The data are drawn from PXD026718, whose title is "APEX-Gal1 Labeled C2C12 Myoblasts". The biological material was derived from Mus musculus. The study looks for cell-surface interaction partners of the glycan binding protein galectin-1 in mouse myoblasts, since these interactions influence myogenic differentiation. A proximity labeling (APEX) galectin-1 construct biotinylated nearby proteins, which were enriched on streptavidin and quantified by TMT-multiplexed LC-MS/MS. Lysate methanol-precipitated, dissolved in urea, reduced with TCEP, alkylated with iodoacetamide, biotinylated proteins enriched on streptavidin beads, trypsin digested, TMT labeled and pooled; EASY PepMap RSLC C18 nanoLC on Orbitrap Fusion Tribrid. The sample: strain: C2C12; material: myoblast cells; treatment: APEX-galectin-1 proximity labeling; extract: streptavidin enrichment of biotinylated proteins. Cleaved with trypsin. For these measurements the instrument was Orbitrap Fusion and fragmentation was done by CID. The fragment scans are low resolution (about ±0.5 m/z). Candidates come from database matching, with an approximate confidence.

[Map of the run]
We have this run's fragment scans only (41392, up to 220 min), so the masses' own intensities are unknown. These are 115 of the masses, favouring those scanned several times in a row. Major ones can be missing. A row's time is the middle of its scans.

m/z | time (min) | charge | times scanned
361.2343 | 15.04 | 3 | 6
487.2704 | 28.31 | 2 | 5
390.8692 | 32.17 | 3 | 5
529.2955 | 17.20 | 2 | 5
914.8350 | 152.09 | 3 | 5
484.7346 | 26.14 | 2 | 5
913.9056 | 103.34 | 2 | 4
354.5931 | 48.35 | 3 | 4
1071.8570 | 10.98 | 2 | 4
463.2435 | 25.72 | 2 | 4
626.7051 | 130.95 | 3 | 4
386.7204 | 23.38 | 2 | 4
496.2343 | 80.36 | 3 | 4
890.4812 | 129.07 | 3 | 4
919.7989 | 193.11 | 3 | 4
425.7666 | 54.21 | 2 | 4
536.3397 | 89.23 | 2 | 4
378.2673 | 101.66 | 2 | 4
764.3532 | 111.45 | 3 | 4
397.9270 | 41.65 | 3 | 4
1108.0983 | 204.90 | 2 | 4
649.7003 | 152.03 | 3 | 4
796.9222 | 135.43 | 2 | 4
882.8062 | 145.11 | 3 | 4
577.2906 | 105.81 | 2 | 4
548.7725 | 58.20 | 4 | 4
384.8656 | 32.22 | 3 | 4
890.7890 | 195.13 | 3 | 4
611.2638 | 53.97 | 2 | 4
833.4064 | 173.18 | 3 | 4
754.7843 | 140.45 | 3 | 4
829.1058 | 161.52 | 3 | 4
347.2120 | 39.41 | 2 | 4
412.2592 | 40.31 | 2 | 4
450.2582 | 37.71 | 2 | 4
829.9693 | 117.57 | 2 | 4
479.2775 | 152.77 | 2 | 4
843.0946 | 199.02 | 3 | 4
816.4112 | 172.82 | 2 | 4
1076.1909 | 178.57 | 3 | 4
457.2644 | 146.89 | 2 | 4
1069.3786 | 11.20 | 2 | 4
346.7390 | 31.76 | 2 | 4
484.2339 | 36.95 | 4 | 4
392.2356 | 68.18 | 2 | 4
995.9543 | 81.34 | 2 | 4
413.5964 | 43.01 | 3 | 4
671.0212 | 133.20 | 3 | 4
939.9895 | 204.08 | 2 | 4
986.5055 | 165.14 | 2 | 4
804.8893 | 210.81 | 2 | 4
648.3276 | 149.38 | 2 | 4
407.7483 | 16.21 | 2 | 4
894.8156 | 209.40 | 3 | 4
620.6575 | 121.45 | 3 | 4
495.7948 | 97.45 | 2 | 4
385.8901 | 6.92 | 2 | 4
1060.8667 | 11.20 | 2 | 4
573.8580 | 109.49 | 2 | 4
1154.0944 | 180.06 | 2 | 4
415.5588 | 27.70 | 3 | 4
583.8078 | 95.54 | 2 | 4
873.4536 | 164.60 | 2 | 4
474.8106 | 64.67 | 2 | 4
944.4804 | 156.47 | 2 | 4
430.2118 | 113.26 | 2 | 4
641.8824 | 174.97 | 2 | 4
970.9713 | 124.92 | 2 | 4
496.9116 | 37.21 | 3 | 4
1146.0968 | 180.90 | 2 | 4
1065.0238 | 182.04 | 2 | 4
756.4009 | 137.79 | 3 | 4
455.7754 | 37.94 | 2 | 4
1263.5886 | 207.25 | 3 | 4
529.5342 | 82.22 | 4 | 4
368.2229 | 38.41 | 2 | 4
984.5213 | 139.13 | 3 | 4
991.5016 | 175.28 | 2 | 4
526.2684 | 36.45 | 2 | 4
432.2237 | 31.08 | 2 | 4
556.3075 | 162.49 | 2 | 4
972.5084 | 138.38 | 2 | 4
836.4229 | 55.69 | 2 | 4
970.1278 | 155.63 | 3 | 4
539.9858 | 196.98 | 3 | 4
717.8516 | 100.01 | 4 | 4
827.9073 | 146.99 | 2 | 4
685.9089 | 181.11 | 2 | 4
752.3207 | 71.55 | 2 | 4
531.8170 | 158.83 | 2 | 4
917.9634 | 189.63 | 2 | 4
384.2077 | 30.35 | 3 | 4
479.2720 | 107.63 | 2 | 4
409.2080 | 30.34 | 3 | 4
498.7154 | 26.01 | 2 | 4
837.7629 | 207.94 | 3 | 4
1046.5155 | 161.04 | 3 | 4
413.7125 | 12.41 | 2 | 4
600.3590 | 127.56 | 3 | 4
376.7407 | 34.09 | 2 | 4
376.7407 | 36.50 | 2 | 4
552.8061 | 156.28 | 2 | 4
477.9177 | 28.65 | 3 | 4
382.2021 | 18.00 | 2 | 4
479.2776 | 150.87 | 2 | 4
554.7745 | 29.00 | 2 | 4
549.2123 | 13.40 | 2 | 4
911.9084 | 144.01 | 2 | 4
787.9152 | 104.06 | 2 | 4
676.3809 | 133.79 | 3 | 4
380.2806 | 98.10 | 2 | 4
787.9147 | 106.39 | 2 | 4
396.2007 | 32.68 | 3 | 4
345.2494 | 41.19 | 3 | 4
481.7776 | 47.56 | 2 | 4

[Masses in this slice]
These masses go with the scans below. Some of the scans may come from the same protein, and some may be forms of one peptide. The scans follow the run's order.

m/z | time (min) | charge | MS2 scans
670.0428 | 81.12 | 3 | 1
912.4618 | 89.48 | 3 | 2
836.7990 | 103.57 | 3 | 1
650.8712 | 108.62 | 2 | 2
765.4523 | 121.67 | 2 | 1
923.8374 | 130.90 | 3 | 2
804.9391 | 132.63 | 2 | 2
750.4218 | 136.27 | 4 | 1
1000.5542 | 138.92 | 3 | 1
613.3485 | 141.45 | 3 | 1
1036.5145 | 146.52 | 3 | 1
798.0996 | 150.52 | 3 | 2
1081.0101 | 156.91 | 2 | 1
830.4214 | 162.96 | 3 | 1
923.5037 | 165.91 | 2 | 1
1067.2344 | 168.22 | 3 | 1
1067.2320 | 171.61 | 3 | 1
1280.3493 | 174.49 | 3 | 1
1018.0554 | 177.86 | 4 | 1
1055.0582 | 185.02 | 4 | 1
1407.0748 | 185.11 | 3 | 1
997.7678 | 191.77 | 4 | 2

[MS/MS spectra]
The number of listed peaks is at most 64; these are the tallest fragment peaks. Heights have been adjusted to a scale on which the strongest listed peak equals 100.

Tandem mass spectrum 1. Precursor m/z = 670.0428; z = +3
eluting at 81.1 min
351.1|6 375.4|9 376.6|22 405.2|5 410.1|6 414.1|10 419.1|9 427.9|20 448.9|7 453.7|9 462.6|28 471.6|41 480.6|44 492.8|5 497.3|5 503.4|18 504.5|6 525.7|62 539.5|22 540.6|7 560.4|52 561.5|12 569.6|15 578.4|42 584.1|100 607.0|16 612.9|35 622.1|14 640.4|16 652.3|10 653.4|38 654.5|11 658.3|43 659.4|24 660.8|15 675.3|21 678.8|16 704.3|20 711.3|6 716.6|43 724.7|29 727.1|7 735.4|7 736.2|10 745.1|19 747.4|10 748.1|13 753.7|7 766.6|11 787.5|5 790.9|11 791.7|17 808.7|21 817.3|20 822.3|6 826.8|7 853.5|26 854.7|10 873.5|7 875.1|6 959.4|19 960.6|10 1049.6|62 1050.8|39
Ranking:
  GDSPASSK(tmt)PVSINYK(tmt)	very strong, 99%
Fragment ions: 539.5 [y2], 653.4 [y3], 766.6 [y4], 853.5 [y5], 1049.6 [y7], 525.7 [y7 2+], 704.3 [y8 2+], 747.4 [y9 2+], 790.9 [y10 2+], 826.8 [y11 2+], 875.1 [y12 2+], 959.4 [b8], 480.6 [b8 2+], 578.4 [b10 2+], 622.1 [b11 2+], 678.8 [b12 2+], 735.4 [b13 2+], 410.1 [b5-H2O], 497.3 [b6-H2O], 612.9 [y13 3+ or b11-H2O 2+], 540.6 [y2 isotope], 654.5 [y3 isotope], 854.7 [y5 isotope], 960.6 [b8 isotope], 1050.8 [y7 isotope]

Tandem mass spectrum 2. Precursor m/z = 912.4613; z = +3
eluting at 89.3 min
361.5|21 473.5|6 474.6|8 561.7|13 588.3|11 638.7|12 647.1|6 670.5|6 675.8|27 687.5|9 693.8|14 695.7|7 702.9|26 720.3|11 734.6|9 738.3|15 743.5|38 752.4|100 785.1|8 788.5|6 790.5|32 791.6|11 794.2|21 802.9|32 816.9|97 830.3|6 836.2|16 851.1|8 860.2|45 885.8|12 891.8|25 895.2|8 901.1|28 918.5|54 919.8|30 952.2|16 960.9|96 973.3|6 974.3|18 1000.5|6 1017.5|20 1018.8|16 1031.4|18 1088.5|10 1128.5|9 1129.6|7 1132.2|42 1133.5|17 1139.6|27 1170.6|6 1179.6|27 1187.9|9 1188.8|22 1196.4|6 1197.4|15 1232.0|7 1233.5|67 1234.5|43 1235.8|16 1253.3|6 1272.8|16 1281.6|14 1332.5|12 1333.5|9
Ranking:
  TEIDK(tmt)PSQM(ox)QVTDVQDNSISVR	very strong, 98%
Fragment ions: 361.5 [y3], 474.6 [y4], 790.5 [y7], 918.5 [y8], 1017.5 [y9], 1233.5 [y11], 960.9 [y17 2+], 1139.6 [y18 2+], 1253.3 [y20 2+], 1128.5 [b8], 638.7 [b9 2+], 802.9 [b12 2+], 860.2 [b13 2+], 1031.4 [b16 2+], 1232.0 [b20 2+], 851.1 [b13-H2O 2+], 788.5 [a5], 791.6 [y7 isotope], 1129.6 [b8 isotope], 1234.5 [y11 isotope]

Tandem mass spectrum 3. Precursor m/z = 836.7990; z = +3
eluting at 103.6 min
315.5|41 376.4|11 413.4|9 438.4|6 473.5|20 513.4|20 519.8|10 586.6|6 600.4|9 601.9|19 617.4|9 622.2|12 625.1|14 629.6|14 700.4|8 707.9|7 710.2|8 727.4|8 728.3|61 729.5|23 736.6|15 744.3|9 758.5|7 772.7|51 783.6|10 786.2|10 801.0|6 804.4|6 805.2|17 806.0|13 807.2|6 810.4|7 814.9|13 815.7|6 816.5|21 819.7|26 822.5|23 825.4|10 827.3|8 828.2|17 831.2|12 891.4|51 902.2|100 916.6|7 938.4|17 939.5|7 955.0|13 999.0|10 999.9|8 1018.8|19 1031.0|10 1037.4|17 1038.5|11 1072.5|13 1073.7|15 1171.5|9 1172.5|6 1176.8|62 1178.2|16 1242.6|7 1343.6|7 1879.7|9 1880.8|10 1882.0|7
Ranking:
  (tmt)-N(-nh3)GESQPLVQTAVTNIDRPK(tmt)	moderate, 65%
  (tmt)-NGESQ(-nh3)PLVQTAVTNIDRPK(tmt)	very weak, 5%
Same sequence; the site is what is uncertain.
Fragment ions (first sequence): 376.4 [y1], 473.5 [y2], 629.6 [y3], 315.5 [y3 2+], 1072.5 [y7], 1171.5 [y8], 586.6 [y8 2+], 1242.6 [y9], 622.2 [y9 2+], 1343.6 [y10], 736.6 [y11 2+], 786.2 [y12 2+], 891.4 [y14 2+], 955.0 [y15 2+], 999.0 [y16 2+], 513.4 [b3], 600.4 [b4], 825.4 [b6], 413.4 [b6 2+], 938.4 [b7], 1037.4 [b8], 1018.8 [b17 2+], 625.1 [b10-H2O 2+], 700.4 [a5], 728.3 [b5 or y18 3+], 831.2 [prec-H2O 3+], 939.5 [b7 isotope], 1038.5 [b8 isotope], 1172.5 [y8 isotope]

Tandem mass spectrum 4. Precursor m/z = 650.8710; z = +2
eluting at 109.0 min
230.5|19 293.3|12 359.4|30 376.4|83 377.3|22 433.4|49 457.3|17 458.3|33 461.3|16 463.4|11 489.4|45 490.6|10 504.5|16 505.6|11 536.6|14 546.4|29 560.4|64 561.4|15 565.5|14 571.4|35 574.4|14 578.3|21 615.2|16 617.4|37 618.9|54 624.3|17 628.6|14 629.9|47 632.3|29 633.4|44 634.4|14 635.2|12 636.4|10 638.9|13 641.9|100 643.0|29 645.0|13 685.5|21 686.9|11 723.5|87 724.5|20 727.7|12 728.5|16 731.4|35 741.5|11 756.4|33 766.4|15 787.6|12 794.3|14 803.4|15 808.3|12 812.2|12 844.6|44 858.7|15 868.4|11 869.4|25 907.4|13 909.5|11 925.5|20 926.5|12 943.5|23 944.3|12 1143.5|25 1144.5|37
Ranking:
  YEVSVYALK(tmt)	very strong, 99%
Fragment ions: 376.4 [y1], 489.4 [y2], 560.4 [y3], 723.5 [y4], 909.5 [y6], 293.3 [b2], 578.3 [b5], 741.5 [b6], 812.2 [b7], 925.5 [b8], 461.3 [b4-H2O], 794.3 [b7-H2O], 907.4 [b8-H2O], 641.9 [prec-H2O 2+], 377.3 [y1 isotope], 561.4 [y3 isotope], 724.5 [y4 isotope], 926.5 [b8 isotope]

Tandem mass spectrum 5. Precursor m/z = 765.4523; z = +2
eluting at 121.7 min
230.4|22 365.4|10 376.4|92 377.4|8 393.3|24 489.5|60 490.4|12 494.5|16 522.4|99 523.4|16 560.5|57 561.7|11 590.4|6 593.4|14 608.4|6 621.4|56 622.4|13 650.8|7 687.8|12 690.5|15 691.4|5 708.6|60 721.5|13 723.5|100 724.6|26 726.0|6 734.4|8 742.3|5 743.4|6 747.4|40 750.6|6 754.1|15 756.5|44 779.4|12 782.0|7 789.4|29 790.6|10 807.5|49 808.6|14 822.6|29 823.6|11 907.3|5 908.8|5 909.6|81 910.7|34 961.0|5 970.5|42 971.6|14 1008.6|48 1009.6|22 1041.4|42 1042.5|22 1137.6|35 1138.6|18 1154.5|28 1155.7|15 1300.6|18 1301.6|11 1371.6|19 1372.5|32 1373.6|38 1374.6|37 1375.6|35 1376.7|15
Compared with scan 4, this peptide measures about 229.16 Da heavier. The peaks in common include scan 4's y1, y2, y3, y4 and y6. Moved by the same mass: scan 4's b2 to 522.4, b5 to 807.5, b6 to 970.5, b7 to 1041.4, b8 to 1154.5.
Ranking:
  (tmt)-YEVSVYALK(tmt)	very strong, 99%
Fragment ions: 376.4 [y1], 489.5 [y2], 560.5 [y3], 723.5 [y4], 822.6 [y5], 909.6 [y6], 1008.6 [y7], 1137.6 [y8], 393.3 [b1], 522.4 [b2], 621.4 [b3], 708.6 [b4], 807.5 [b5], 970.5 [b6], 1041.4 [b7], 1154.5 [b8], 690.5 [b4-H2O], 789.4 [b5-H2O], 365.4 [a1], 494.5 [a2], 593.4 [a3], 756.5 [prec-H2O 2+], 377.4 [y1 isotope], 490.4 [y2 isotope], 523.4 [b2 isotope], 622.4 [b3 isotope], 691.4 [b4-H2O isotope], 724.6 [y4 isotope], 790.6 [b5-H2O isotope], 808.6 [b5 isotope], 823.6 [y5 isotope], 910.7 [y6 isotope], 971.6 [b6 isotope], 1009.6 [y7 isotope], 1042.5 [b7 isotope], 1138.6 [y8 isotope], 1155.7 [b8 isotope]

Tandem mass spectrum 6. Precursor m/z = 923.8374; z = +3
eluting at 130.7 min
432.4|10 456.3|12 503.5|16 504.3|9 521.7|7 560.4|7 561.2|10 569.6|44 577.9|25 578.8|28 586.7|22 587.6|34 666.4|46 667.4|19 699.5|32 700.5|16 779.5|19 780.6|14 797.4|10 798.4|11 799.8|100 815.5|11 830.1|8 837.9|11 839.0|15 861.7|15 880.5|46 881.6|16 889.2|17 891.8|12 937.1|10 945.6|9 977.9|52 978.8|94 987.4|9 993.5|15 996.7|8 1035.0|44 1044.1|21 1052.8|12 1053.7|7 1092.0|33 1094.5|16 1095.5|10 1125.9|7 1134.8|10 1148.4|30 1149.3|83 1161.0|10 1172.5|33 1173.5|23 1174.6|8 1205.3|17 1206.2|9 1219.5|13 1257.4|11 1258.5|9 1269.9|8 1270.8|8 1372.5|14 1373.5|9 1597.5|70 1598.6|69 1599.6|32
Ranking:
  STATINNIK(tmt)PGADYTITLYAVTGR	very strong, 99%
Fragment ions: 432.4 [y4], 503.5 [y5], 666.4 [y6], 779.5 [y7], 880.5 [y8], 993.5 [y9], 1094.5 [y10], 1372.5 [y12], 1597.5 [y15], 799.8 [y15 2+], 977.9 [y16 2+], 1035.0 [y17 2+], 1092.0 [y18 2+], 1205.3 [y20 2+], 815.5 [b8], 1172.5 [b9], 699.5 [b12 2+], 889.2 [b15 2+], 945.6 [b16 2+], 1052.8 [b18 2+], 1219.5 [b21 2+], 456.3 [b5-H2O], 797.4 [b8-H2O], 560.4 [a6], 1269.9 [b22 2+ or b10], 667.4 [y6 isotope], 881.6 [y8 isotope], 1095.5 [y10 isotope], 1173.5 [b9 isotope], 1373.5 [y12 isotope], 1598.6 [y15 isotope]

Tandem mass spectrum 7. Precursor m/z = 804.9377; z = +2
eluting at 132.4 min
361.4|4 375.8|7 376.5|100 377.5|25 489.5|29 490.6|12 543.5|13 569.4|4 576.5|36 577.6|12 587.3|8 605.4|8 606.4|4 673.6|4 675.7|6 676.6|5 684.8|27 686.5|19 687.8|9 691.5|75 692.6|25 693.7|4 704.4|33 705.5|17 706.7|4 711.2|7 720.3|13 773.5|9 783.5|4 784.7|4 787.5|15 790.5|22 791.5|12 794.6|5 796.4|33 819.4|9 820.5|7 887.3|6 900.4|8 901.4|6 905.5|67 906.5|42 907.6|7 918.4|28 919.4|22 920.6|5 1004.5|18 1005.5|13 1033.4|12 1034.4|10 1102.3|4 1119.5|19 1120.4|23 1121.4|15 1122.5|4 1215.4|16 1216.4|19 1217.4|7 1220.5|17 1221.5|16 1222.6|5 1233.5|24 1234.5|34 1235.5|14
Ranking:
  GLAFTDVDVDSIK(tmt)	very strong, 99%
Fragment ions: 376.5 [y1], 489.5 [y2], 576.5 [y3], 691.5 [y4], 790.5 [y5], 905.5 [y6], 1004.5 [y7], 1119.5 [y8], 1220.5 [y9], 605.4 [b6], 704.4 [b7], 819.4 [b8], 918.4 [b9], 1033.4 [b10], 1120.4 [b11], 1233.5 [b12], 773.5 [y5-NH3], 587.3 [b6-H2O], 686.5 [b7-H2O], 900.4 [b9-H2O], 361.4 [a4], 796.4 [prec-H2O 2+], 377.5 [y1 isotope], 490.6 [y2 isotope], 577.6 [y3 isotope], 606.4 [b6 isotope], 692.6 [y4 isotope], 705.5 [b7 isotope], 791.5 [y5 isotope], 906.5 [y6 isotope], 1005.5 [y7 isotope], 1034.4 [b10 isotope], 1121.4 [b11 isotope], 1221.5 [y9 isotope]

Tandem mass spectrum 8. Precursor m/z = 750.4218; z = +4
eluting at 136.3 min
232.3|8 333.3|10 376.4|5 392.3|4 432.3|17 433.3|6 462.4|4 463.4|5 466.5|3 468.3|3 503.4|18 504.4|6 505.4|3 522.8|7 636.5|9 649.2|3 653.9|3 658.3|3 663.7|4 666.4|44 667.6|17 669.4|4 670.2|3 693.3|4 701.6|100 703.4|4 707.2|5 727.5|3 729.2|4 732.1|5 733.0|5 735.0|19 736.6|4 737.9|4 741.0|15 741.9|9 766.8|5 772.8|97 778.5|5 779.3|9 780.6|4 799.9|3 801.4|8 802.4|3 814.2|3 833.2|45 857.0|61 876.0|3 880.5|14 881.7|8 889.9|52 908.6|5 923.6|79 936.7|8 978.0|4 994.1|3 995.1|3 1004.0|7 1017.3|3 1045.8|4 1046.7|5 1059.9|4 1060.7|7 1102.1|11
Relative to scan 6, this peptide measures about 229.17 Da heavier. Recurring here: that scan's y4, y5, y6 and y8. Moved by the same mass, divided by the ion's charge: that scan's b12 2+ to 814.2.
Ranking:
  (tmt)-STATINNIK(tmt)PGADYTITLYAVTGR	very strong, 99%
Fragment ions: 232.3 [y2], 333.3 [y3], 432.3 [y4], 503.4 [y5], 666.4 [y6], 880.5 [y8], 703.4 [b5], 701.6 [b9 2+], 814.2 [b12 2+], 1102.1 [b17-H2O 2+ or b17-NH3 2+], 433.3 [y4 isotope], 504.4 [y5 isotope]

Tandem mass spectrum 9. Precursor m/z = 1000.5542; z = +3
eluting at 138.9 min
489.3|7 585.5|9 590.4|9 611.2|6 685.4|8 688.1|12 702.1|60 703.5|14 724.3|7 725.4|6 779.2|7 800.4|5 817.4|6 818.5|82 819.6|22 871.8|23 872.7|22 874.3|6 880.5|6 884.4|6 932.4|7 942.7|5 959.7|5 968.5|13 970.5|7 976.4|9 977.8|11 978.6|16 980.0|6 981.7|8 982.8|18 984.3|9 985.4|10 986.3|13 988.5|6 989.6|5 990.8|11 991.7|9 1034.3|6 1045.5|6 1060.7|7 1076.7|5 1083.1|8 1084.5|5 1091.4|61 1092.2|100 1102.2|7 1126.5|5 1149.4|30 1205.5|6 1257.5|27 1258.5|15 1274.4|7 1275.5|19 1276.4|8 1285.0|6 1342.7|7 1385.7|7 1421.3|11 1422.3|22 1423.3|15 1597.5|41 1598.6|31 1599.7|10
Relative to scan 8, the neutral mass is about 0.98 Da heavier. Shared peaks include scan 8's b5, b9 2+ and y8.
Ranking:
  (tmt)-STATIN(deam)NIK(tmt)PGADYTITLYAVTGR	moderate, 70%
  (tmt)-STATINN(deam)IK(tmt)PGADYTITLYAVTGR	very weak, 15%
Same sequence; the site is what is uncertain.
Fragment ions (first sequence): 880.5 [y8], 1257.5 [y11], 1597.5 [y15], 977.8 [y16 2+], 1091.4 [y18 2+], 1149.4 [y19 2+], 1205.5 [y20 2+], 489.3 [b3], 590.4 [b4], 703.5 [b5], 818.5 [b6], 932.4 [b7], 1045.5 [b8], 702.1 [b9 2+], 871.8 [b13 2+], 1060.7 [b16 2+], 976.4 [y9-NH3], 685.4 [b5-H2O], 800.4 [b6-H2O], 1385.7 [b9-NH3], 1102.2 [b17-H2O 2+], 1083.1 [y18-NH3 2+ or y18-H2O 2+], 819.6 [b6 isotope], 1258.5 [y11 isotope], 1598.6 [y15 isotope]

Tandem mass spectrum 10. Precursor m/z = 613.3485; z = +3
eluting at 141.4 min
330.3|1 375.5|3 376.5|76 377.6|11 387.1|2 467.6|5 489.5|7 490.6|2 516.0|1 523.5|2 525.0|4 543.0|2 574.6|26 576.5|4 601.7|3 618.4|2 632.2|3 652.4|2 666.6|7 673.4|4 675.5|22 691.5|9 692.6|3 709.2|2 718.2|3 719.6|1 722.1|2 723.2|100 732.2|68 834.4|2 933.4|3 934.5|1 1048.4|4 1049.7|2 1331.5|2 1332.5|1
Compared with scan 7, this peptide measures about 229.16 Da heavier. Recurring here: that scan's y1, y2, y3 and y4. Moved by the same mass: scan 7's b6 to 834.4, b7 to 933.4, b8 to 1048.4.
Ranking:
  (tmt)-GLAFTDVDVDSIK(tmt)	very strong, 99%
Fragment ions: 376.5 [y1], 489.5 [y2], 576.5 [y3], 691.5 [y4], 618.4 [b4], 834.4 [b6], 933.4 [b7], 467.6 [b7 2+], 1048.4 [b8], 525.0 [b8 2+], 574.6 [b9 2+], 632.2 [b10 2+], 732.2 [b12 2+], 673.4 [y4-H2O], 666.6 [b11-H2O 2+], 723.2 [b12-H2O 2+], 675.5 [b11 2+ or y10-H2O 2+], 377.6 [y1 isotope], 490.6 [y2 isotope], 692.6 [y4 isotope], 934.5 [b7 isotope]

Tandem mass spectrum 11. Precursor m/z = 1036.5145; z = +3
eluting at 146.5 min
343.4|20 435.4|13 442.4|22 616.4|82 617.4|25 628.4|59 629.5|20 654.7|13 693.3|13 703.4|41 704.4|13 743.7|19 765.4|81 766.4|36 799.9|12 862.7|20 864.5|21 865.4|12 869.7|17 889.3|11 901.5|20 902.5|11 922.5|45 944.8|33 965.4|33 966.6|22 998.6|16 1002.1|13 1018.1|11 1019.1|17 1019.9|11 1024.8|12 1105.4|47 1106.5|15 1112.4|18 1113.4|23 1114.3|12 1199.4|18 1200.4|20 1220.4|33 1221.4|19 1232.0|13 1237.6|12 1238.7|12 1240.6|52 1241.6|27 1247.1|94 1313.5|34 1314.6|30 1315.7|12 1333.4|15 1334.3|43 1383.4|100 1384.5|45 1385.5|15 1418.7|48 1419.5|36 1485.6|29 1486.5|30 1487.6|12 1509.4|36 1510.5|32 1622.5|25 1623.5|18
Ranking:
  (tmt)-TGLDSPTGFDSSDITANSFTVHWVAPR	very strong, 99%
Fragment ions: 628.4 [y5], 765.4 [y6], 864.5 [y7], 965.4 [y8], 1112.4 [y9], 1199.4 [y10], 1313.5 [y11], 1485.6 [y13], 743.7 [y13 2+], 799.9 [y14 2+], 944.8 [y17 2+], 1002.1 [y18 2+], 869.7 [y24 3+], 616.4 [b4], 703.4 [b5], 1105.4 [b9], 1220.4 [b10], 1509.4 [b13], 1622.5 [b14], 862.7 [b15 2+], 998.6 [b18 2+], 1240.6 [b22 2+], 1333.4 [b23 2+], 1383.4 [b24 2+], 1418.7 [b25 2+], 1237.6 [y23-H2O 2+], 1113.4 [b20-H2O 2+], 617.4 [b4 isotope], 629.5 [y5 isotope], 704.4 [b5 isotope], 766.4 [y6 isotope], 865.4 [y7 isotope], 966.6 [y8 isotope], 1106.5 [b9 isotope], 1221.4 [b10 isotope], 1314.6 [y11 isotope], 1486.5 [y13 isotope], 1510.5 [b13 isotope], 1623.5 [b14 isotope]

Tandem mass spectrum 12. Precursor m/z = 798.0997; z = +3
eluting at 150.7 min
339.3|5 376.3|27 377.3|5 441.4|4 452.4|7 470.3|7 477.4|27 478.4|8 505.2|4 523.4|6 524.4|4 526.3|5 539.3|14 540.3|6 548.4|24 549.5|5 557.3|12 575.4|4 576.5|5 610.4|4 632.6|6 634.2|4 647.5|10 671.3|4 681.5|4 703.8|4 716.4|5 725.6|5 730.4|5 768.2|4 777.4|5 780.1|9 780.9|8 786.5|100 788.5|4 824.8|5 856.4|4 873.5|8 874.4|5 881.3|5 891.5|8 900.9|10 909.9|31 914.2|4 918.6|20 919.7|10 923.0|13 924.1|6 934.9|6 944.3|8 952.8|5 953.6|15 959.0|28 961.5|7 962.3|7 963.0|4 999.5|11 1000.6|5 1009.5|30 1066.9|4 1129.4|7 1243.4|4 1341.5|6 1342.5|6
Ranking:
  EINLSPDSSSVIVSGLM(ox)VATK(tmt)	very strong, 99%
Fragment ions: 376.3 [y1], 477.4 [y2], 548.4 [y3], 647.5 [y4], 632.6 [y10 2+], 725.6 [y12 2+], 918.6 [y16 2+], 962.3 [y17 2+], 470.3 [b4], 557.3 [b5], 856.4 [b8], 873.5 [b17 2+], 923.0 [b18 2+], 339.3 [b3-H2O], 452.4 [b4-H2O], 539.3 [b5-H2O], 909.9 [y16-H2O 2+ or y16-NH3 2+], 1009.5 [b20 2+ or y18-H2O 2+], 377.3 [y1 isotope], 478.4 [y2 isotope], 549.5 [y3 isotope]

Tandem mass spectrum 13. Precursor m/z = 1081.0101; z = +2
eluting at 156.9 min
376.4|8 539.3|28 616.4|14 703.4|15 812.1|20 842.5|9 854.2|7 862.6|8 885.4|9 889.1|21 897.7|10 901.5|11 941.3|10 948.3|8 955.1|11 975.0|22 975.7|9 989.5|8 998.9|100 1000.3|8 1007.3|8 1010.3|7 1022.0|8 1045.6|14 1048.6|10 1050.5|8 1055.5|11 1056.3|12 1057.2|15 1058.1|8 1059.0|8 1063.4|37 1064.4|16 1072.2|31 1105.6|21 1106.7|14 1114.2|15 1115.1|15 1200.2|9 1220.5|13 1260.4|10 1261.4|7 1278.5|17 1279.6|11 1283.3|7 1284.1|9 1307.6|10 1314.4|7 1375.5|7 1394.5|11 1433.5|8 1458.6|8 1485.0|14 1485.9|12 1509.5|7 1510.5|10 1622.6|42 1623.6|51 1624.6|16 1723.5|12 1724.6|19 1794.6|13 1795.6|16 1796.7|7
Relative to scan 11, the neutral mass is about 946.52 Da lighter. Recurring here: scan 11's b4, b5, b9 and b10. Shifted by that mass: that scan's y13 to 539.3 (y5 here).
Ranking:
  (tmt)-TGLDSPTGFDSSDITANSF	very strong, 99%
Fragment ions: 539.3 [y5], 854.2 [y8], 941.3 [y9], 1056.3 [y10], 1458.6 [y14], 616.4 [b4], 703.4 [b5], 901.5 [b7], 1105.6 [b9], 1220.5 [b10], 1307.6 [b11], 1072.2 [prec-H2O 2+], 1106.7 [b9 isotope]

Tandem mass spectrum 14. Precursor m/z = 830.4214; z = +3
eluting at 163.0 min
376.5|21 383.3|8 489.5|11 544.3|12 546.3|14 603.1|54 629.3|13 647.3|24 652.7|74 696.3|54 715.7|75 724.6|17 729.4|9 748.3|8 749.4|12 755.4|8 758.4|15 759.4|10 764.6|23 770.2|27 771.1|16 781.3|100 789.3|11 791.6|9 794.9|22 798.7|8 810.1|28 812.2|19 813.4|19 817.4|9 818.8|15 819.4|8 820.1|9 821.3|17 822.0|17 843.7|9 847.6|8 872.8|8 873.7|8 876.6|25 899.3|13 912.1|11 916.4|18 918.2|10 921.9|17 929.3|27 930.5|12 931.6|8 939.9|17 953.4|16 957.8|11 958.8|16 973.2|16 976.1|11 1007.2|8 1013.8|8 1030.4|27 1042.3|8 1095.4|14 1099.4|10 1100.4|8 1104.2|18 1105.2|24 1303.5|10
Ranking:
  (tmt)-EVTSDSGSIVVSGLTPGVEYTY	weak, 60%
Fragment ions: 929.3 [y8], 1042.3 [y9], 1099.4 [y10], 603.1 [b10 2+], 652.7 [b11 2+], 696.3 [b12 2+], 724.6 [b13 2+], 781.3 [b14 2+], 1104.2 [b20 2+], 715.7 [b13-H2O 2+], 1013.8 [b19-H2O 2+], 930.5 [y8 isotope], 1100.4 [y10 isotope]

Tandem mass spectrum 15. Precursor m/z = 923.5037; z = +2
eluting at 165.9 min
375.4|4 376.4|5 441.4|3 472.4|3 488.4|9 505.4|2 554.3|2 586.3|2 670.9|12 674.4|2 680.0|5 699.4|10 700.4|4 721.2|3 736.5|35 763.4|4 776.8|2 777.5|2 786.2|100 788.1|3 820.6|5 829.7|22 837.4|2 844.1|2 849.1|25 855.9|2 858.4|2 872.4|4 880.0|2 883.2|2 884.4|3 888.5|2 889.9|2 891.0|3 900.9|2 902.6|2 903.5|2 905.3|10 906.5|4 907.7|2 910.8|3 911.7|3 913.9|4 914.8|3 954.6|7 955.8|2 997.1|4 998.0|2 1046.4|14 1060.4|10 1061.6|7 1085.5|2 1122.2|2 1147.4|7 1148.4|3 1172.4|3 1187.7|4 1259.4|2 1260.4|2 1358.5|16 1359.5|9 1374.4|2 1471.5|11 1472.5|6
Ranking:
  (tmt)-EINLSPDSSSVIVSGL	very strong, 99%
Fragment ions: 488.4 [y5], 674.4 [y7], 1060.4 [y11], 1147.4 [y12], 586.3 [b3], 699.4 [b4], 786.2 [b5], 1085.5 [b8], 1172.4 [b9], 1259.4 [b10], 1358.5 [b11], 1471.5 [b12], 700.4 [b4 isotope], 1148.4 [y12 isotope], 1260.4 [b10 isotope], 1359.5 [b11 isotope], 1472.5 [b12 isotope]

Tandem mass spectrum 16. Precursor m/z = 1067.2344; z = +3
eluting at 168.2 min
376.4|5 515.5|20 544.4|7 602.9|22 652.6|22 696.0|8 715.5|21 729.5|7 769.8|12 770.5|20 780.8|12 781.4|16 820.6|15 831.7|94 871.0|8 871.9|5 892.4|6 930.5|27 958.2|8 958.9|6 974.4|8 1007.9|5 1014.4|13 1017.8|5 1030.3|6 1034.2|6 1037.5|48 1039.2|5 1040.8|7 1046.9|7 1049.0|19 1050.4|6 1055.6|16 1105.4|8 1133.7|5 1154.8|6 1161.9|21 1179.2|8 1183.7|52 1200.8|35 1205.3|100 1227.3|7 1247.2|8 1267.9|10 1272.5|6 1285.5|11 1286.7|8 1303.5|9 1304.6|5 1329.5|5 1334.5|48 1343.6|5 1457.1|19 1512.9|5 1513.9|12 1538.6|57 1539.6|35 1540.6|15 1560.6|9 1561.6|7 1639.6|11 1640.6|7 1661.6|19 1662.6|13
Ranking:
  (tmt)-EVTSDSGSIVVSGLTPGVEYTYTIQVLR	strong, 90%
Fragment ions: 729.5 [y6], 892.4 [y7], 1285.5 [y10], 1538.6 [y13], 769.8 [y13 2+], 1639.6 [y14], 820.6 [y14 2+], 1105.4 [b9], 602.9 [b10 2+], 1303.5 [b11], 1560.6 [b14], 781.4 [b14 2+], 1661.6 [b15], 831.7 [b15 2+], 958.2 [b18 2+], 1457.1 [b26 2+], 974.4 [b8-H2O], 871.0 [b16-H2O 2+], 1334.5 [b24-H2O 2+], 1304.6 [b11 isotope], 1539.6 [y13 isotope], 1561.6 [b14 isotope], 1640.6 [y14 isotope], 1662.6 [b15 isotope]

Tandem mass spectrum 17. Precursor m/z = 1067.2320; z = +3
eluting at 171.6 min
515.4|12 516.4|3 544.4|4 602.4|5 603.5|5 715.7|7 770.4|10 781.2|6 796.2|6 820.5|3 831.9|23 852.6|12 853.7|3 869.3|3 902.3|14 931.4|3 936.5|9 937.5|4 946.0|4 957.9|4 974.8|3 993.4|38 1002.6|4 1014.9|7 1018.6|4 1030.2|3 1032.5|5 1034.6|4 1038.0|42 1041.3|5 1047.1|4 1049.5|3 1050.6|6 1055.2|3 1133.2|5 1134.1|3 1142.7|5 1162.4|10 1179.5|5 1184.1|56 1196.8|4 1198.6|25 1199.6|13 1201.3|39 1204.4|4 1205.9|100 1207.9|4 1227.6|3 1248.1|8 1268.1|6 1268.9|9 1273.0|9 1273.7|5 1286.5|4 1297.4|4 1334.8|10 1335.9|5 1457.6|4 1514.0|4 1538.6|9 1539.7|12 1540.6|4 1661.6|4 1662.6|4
Ranking:
  (tmt)-EVTSDSGSIVVSGLTPGVEYTYTIQVLR	weak, 40%
Fragment ions: 515.4 [y4], 993.4 [y8], 1538.6 [y13], 1204.4 [b10], 1661.6 [b15], 831.9 [b15 2+], 957.9 [b18 2+], 1268.9 [y24-H2O 2+ or y24-NH3 2+], 516.4 [y4 isotope], 1662.6 [b15 isotope]

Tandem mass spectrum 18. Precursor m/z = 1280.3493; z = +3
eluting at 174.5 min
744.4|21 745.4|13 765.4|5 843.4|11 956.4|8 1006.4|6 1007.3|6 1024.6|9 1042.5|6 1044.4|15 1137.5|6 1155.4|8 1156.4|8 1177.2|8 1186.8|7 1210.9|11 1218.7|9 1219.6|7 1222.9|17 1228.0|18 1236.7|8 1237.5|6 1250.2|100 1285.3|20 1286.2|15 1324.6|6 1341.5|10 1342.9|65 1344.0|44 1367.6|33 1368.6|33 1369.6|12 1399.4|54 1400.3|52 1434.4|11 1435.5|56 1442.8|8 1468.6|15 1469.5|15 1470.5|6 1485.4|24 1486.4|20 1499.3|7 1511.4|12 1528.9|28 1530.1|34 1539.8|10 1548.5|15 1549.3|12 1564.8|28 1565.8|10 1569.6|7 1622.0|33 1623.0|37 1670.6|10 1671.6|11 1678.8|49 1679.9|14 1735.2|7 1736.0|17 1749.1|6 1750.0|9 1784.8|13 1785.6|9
Ranking:
  SSPVIIDASTAIDAPSNLRFLTTTPNSLLVSWQAPR	very strong, 99%
Fragment ions: 744.4 [y6], 843.4 [y7], 956.4 [y8], 1367.6 [y12], 1468.6 [y13], 1044.4 [y18 2+], 1250.2 [y22 2+], 1342.9 [y24 2+], 1399.4 [y25 2+], 1485.4 [y27 2+], 1528.9 [y28 2+], 1564.8 [y29 2+], 1622.0 [y30 2+], 1678.8 [y31 2+], 1735.2 [y32 2+], 1042.5 [b11], 1341.5 [b14], 1236.7 [b24 2+], 1442.8 [b28 2+], 1548.5 [b30 2+], 1749.1 [b33 2+], 765.4 [b8-H2O], 1024.6 [b11-H2O], 1137.5 [b12-H2O], 1177.2 [b23-H2O 2+], 1285.3 [b25 2+ or y23 2+], 1539.8 [b30-NH3 2+ or b30-H2O 2+], 1784.8 [y33 2+ or b34 2+], 745.4 [y6 isotope], 1368.6 [y12 isotope], 1469.5 [y13 isotope]

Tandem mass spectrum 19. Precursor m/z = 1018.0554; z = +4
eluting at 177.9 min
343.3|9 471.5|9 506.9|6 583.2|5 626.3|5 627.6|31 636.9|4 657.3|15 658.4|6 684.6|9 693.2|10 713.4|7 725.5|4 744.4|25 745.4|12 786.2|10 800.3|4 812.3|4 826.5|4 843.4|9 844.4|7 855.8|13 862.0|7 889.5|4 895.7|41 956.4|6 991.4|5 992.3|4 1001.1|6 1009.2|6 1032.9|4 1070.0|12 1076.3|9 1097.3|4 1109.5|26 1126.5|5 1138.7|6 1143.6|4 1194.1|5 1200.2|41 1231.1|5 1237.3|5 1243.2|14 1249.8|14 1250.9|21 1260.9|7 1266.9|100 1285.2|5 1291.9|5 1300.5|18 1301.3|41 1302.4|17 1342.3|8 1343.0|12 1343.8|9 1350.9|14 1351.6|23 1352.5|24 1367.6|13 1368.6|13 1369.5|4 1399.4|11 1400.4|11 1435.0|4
Ranking:
  (tmt)-SSPVIIDASTAIDAPSNLRFLTTTPNSLLVSWQAPR as its M+1 isotope	very strong, 98%
Fragment ions: 343.3 [y3], 657.3 [y5], 744.4 [y6], 843.4 [y7], 956.4 [y8], 1367.6 [y12], 684.6 [y12 2+], 1249.8 [y22 2+], 1285.2 [y23 2+], 1343.0 [y24 2+], 895.7 [y24 3+], 1399.4 [y25 2+], 1435.0 [y26 2+], 713.4 [b5], 826.5 [b6], 693.2 [b12 2+], 991.4 [b18 2+], 1070.0 [b19 2+], 1300.5 [b23 2+], 1351.6 [b24 2+], 1138.7 [y10-H2O], 1342.3 [b24-H2O 2+], 471.5 [y4 or b7 2+], 658.4 [y5 isotope], 745.4 [y6 isotope], 1368.6 [y12 isotope]

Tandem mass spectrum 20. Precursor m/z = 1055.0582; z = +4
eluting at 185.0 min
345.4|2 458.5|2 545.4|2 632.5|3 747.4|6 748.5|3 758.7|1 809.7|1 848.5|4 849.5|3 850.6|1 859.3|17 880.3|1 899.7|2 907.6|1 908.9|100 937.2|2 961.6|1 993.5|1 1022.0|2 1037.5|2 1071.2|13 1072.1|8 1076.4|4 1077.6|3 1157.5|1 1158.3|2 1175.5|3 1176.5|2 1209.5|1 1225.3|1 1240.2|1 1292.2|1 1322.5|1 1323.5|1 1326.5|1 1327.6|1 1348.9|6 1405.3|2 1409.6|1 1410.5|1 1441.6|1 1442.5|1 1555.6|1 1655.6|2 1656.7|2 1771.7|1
Ranking:
  (tmt)-DDK(tmt)ESAPISDTVVPEVPQLTDLSFVDITDSSIGLR	very strong, 99%
Fragment ions: 458.5 [y4], 545.4 [y5], 632.5 [y6], 747.4 [y7], 848.5 [y8], 1076.4 [y10], 859.3 [b12 2+], 908.9 [b13 2+], 1071.2 [b16 2+], 748.5 [y7 isotope], 849.5 [y8 isotope], 1077.6 [y10 isotope]

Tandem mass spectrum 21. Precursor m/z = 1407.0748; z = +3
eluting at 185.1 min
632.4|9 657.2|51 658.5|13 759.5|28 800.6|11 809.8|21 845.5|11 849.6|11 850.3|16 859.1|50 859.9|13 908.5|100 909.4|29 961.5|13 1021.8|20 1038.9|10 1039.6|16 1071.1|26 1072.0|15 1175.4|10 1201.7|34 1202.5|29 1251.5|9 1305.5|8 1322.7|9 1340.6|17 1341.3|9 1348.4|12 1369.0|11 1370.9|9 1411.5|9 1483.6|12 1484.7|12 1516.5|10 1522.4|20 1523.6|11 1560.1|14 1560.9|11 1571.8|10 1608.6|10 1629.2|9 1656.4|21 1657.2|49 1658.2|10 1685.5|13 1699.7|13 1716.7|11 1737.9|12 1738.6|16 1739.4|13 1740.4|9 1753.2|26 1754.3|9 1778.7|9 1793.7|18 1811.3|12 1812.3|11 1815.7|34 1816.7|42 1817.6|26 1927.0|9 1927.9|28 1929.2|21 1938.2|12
Ranking:
  (tmt)-DDK(tmt)ESAPISDTVVPEVPQ(deam)LTDLSFVDITDSSIGLR as its M+1 isotope	weak, 55%
  (tmt)-DDK(tmt)ESAPISDTVVPEVPQLTDLSFVDITDSSIGLR as its M+2 isotope	very weak, 35%
The 1 Da shift has two readings: isotope or deamidation.
Fragment ions (first sequence): 961.5 [y9], 1175.4 [y11], 1322.7 [y12], 1738.6 [y16], 1039.6 [y19 2+], 1201.7 [y22 2+], 1251.5 [y23 2+], 1516.5 [b10], 1716.7 [b12], 859.1 [b12 2+], 1815.7 [b13], 908.5 [b13 2+], 1071.1 [b16 2+], 1348.4 [b21 2+], 1571.8 [b25 2+], 1629.2 [b26 2+], 1793.7 [b29 2+], 1305.5 [y12-NH3], 1699.7 [b12-NH3], 1522.4 [y14 or b24 2+], 1816.7 [b13 isotope]

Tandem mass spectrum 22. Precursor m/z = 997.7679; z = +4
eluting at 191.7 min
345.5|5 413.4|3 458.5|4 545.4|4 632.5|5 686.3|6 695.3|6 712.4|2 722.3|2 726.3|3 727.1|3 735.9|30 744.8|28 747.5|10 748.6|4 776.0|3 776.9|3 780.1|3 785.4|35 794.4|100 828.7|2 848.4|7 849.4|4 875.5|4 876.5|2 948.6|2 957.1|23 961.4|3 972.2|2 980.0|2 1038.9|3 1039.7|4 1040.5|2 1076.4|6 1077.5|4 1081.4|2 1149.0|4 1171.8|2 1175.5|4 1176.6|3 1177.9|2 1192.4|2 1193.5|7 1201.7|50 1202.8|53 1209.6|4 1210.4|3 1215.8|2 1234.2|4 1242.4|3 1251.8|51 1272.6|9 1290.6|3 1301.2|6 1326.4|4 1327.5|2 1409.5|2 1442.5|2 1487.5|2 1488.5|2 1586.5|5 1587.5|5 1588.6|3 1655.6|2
Compared with scan 20, this peptide measures about 229.16 Da lighter. Shared peaks include scan 20's y4, y5, y6, y7 and y8. Shifted by that mass, divided by the ion's charge: scan 20's b12 2+ to 744.8, b13 2+ to 794.4.
Ranking:
  DDK(tmt)ESAPISDTVVPEVPQLTDLSFVDITDSSIGLR	very strong, 99%
Fragment ions: 458.5 [y4], 545.4 [y5], 632.5 [y6], 747.5 [y7], 848.4 [y8], 1201.7 [y22 2+], 875.5 [b6], 744.8 [b12 2+], 794.4 [b13 2+], 735.9 [b12-H2O 2+ or b12-NH3 2+], 748.6 [y7 isotope], 849.4 [y8 isotope], 876.5 [b6 isotope]

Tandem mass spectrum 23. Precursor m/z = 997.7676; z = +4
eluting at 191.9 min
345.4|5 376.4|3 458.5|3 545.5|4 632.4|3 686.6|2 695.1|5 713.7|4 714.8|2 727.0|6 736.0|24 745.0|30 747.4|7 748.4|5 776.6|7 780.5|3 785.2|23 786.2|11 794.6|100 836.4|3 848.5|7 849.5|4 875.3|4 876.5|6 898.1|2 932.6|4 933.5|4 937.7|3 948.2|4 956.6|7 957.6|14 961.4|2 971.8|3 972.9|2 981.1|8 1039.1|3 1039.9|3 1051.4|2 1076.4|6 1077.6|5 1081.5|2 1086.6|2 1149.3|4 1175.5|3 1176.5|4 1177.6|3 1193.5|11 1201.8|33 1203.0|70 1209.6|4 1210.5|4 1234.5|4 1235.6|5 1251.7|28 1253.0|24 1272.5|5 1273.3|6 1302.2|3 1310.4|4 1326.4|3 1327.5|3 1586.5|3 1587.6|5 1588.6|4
The same precursor as scan 22 and at about the same time. The peaks in common include scan 22's b6, y5, y6, y7, y8 and y22 2+.
Ranking:
  DDK(tmt)ESAPISDTVVPEVPQLTDLSFVDITDSSIGLR	strong, 90%
Fragment ions: 345.4 [y3], 545.5 [y5], 632.4 [y6], 747.4 [y7], 848.5 [y8], 961.4 [y9], 1076.4 [y10], 1175.5 [y11], 1039.1 [y19 2+], 1201.8 [y22 2+], 875.3 [b6], 956.6 [b16 2+], 1193.5 [y22-NH3 2+], 785.2 [b13-H2O 2+], 849.5 [y8 isotope]

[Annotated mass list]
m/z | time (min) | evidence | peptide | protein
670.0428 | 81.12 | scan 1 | GDSPASSK(tmt)PVSINYK(tmt) | Fn1
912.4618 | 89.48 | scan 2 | TEIDK(tmt)PSQM(ox)QVTDVQDNSISVR | Fn1
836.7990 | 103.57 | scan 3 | (tmt)-N(-nh3)GESQPLVQTAVTNIDRPK(tmt) (uncertain) | Fn1, if the peptide is right
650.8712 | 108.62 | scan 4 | YEVSVYALK(tmt) | Fn1
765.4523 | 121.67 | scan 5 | (tmt)-YEVSVYALK(tmt) | Fn1
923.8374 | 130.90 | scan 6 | STATINNIK(tmt)PGADYTITLYAVTGR | Fn1
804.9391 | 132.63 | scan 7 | GLAFTDVDVDSIK(tmt) | Fn1
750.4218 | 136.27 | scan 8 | (tmt)-STATINNIK(tmt)PGADYTITLYAVTGR | Fn1
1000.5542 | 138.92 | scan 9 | (tmt)-STATIN(deam)NIK(tmt)PGADYTITLYAVTGR (site uncertain) | Fn1
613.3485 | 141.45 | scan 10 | (tmt)-GLAFTDVDVDSIK(tmt) | Fn1
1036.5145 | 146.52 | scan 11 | (tmt)-TGLDSPTGFDSSDITANSFTVHWVAPR | Fn1
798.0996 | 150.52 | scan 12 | EINLSPDSSSVIVSGLM(ox)VATK(tmt) | Fn1
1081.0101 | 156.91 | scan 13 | (tmt)-TGLDSPTGFDSSDITANSF | Fn1
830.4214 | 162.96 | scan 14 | (tmt)-EVTSDSGSIVVSGLTPGVEYTY (uncertain) | Fn1, if the peptide is right
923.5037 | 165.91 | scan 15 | (tmt)-EINLSPDSSSVIVSGL | Fn1
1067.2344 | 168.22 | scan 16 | (tmt)-EVTSDSGSIVVSGLTPGVEYTYTIQVLR | Fn1
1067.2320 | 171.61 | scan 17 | (tmt)-EVTSDSGSIVVSGLTPGVEYTYTIQVLR (only a guess) | Fn1, if the peptide is right
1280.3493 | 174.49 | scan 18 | SSPVIIDASTAIDAPSNLRFLTTTPNSLLVSWQAPR | Fn1
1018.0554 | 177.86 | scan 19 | (tmt)-SSPVIIDASTAIDAPSNLRFLTTTPNSLLVSWQAPR as its M+1 isotope | Fn1
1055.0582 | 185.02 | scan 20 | (tmt)-DDK(tmt)ESAPISDTVVPEVPQLTDLSFVDITDSSIGLR | Fn1
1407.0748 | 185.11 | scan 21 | (tmt)-DDK(tmt)ESAPISDTVVPEVPQ(deam)LTDLSFVDITDSSIGLR as its M+1 isotope (uncertain) | Fn1
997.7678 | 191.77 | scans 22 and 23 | DDK(tmt)ESAPISDTVVPEVPQLTDLSFVDITDSSIGLR | Fn1

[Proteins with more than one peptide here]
- Scans 1, 2, 4, 5, 6, 7, 8, 9, 10, 11, 12, 13, 15, 16, 18, 19, 20, 21, 22 and 23: 12 peptides of Fibronectin (Fn1, P11276). These scans cover residues 1129-1156, 1251-1285, 1446-1472, 1591-1651, 1727-1739, 1857-1886 and 1982-2017 of its 2477 residues. Scans 3, 14 and 17 may belong here too.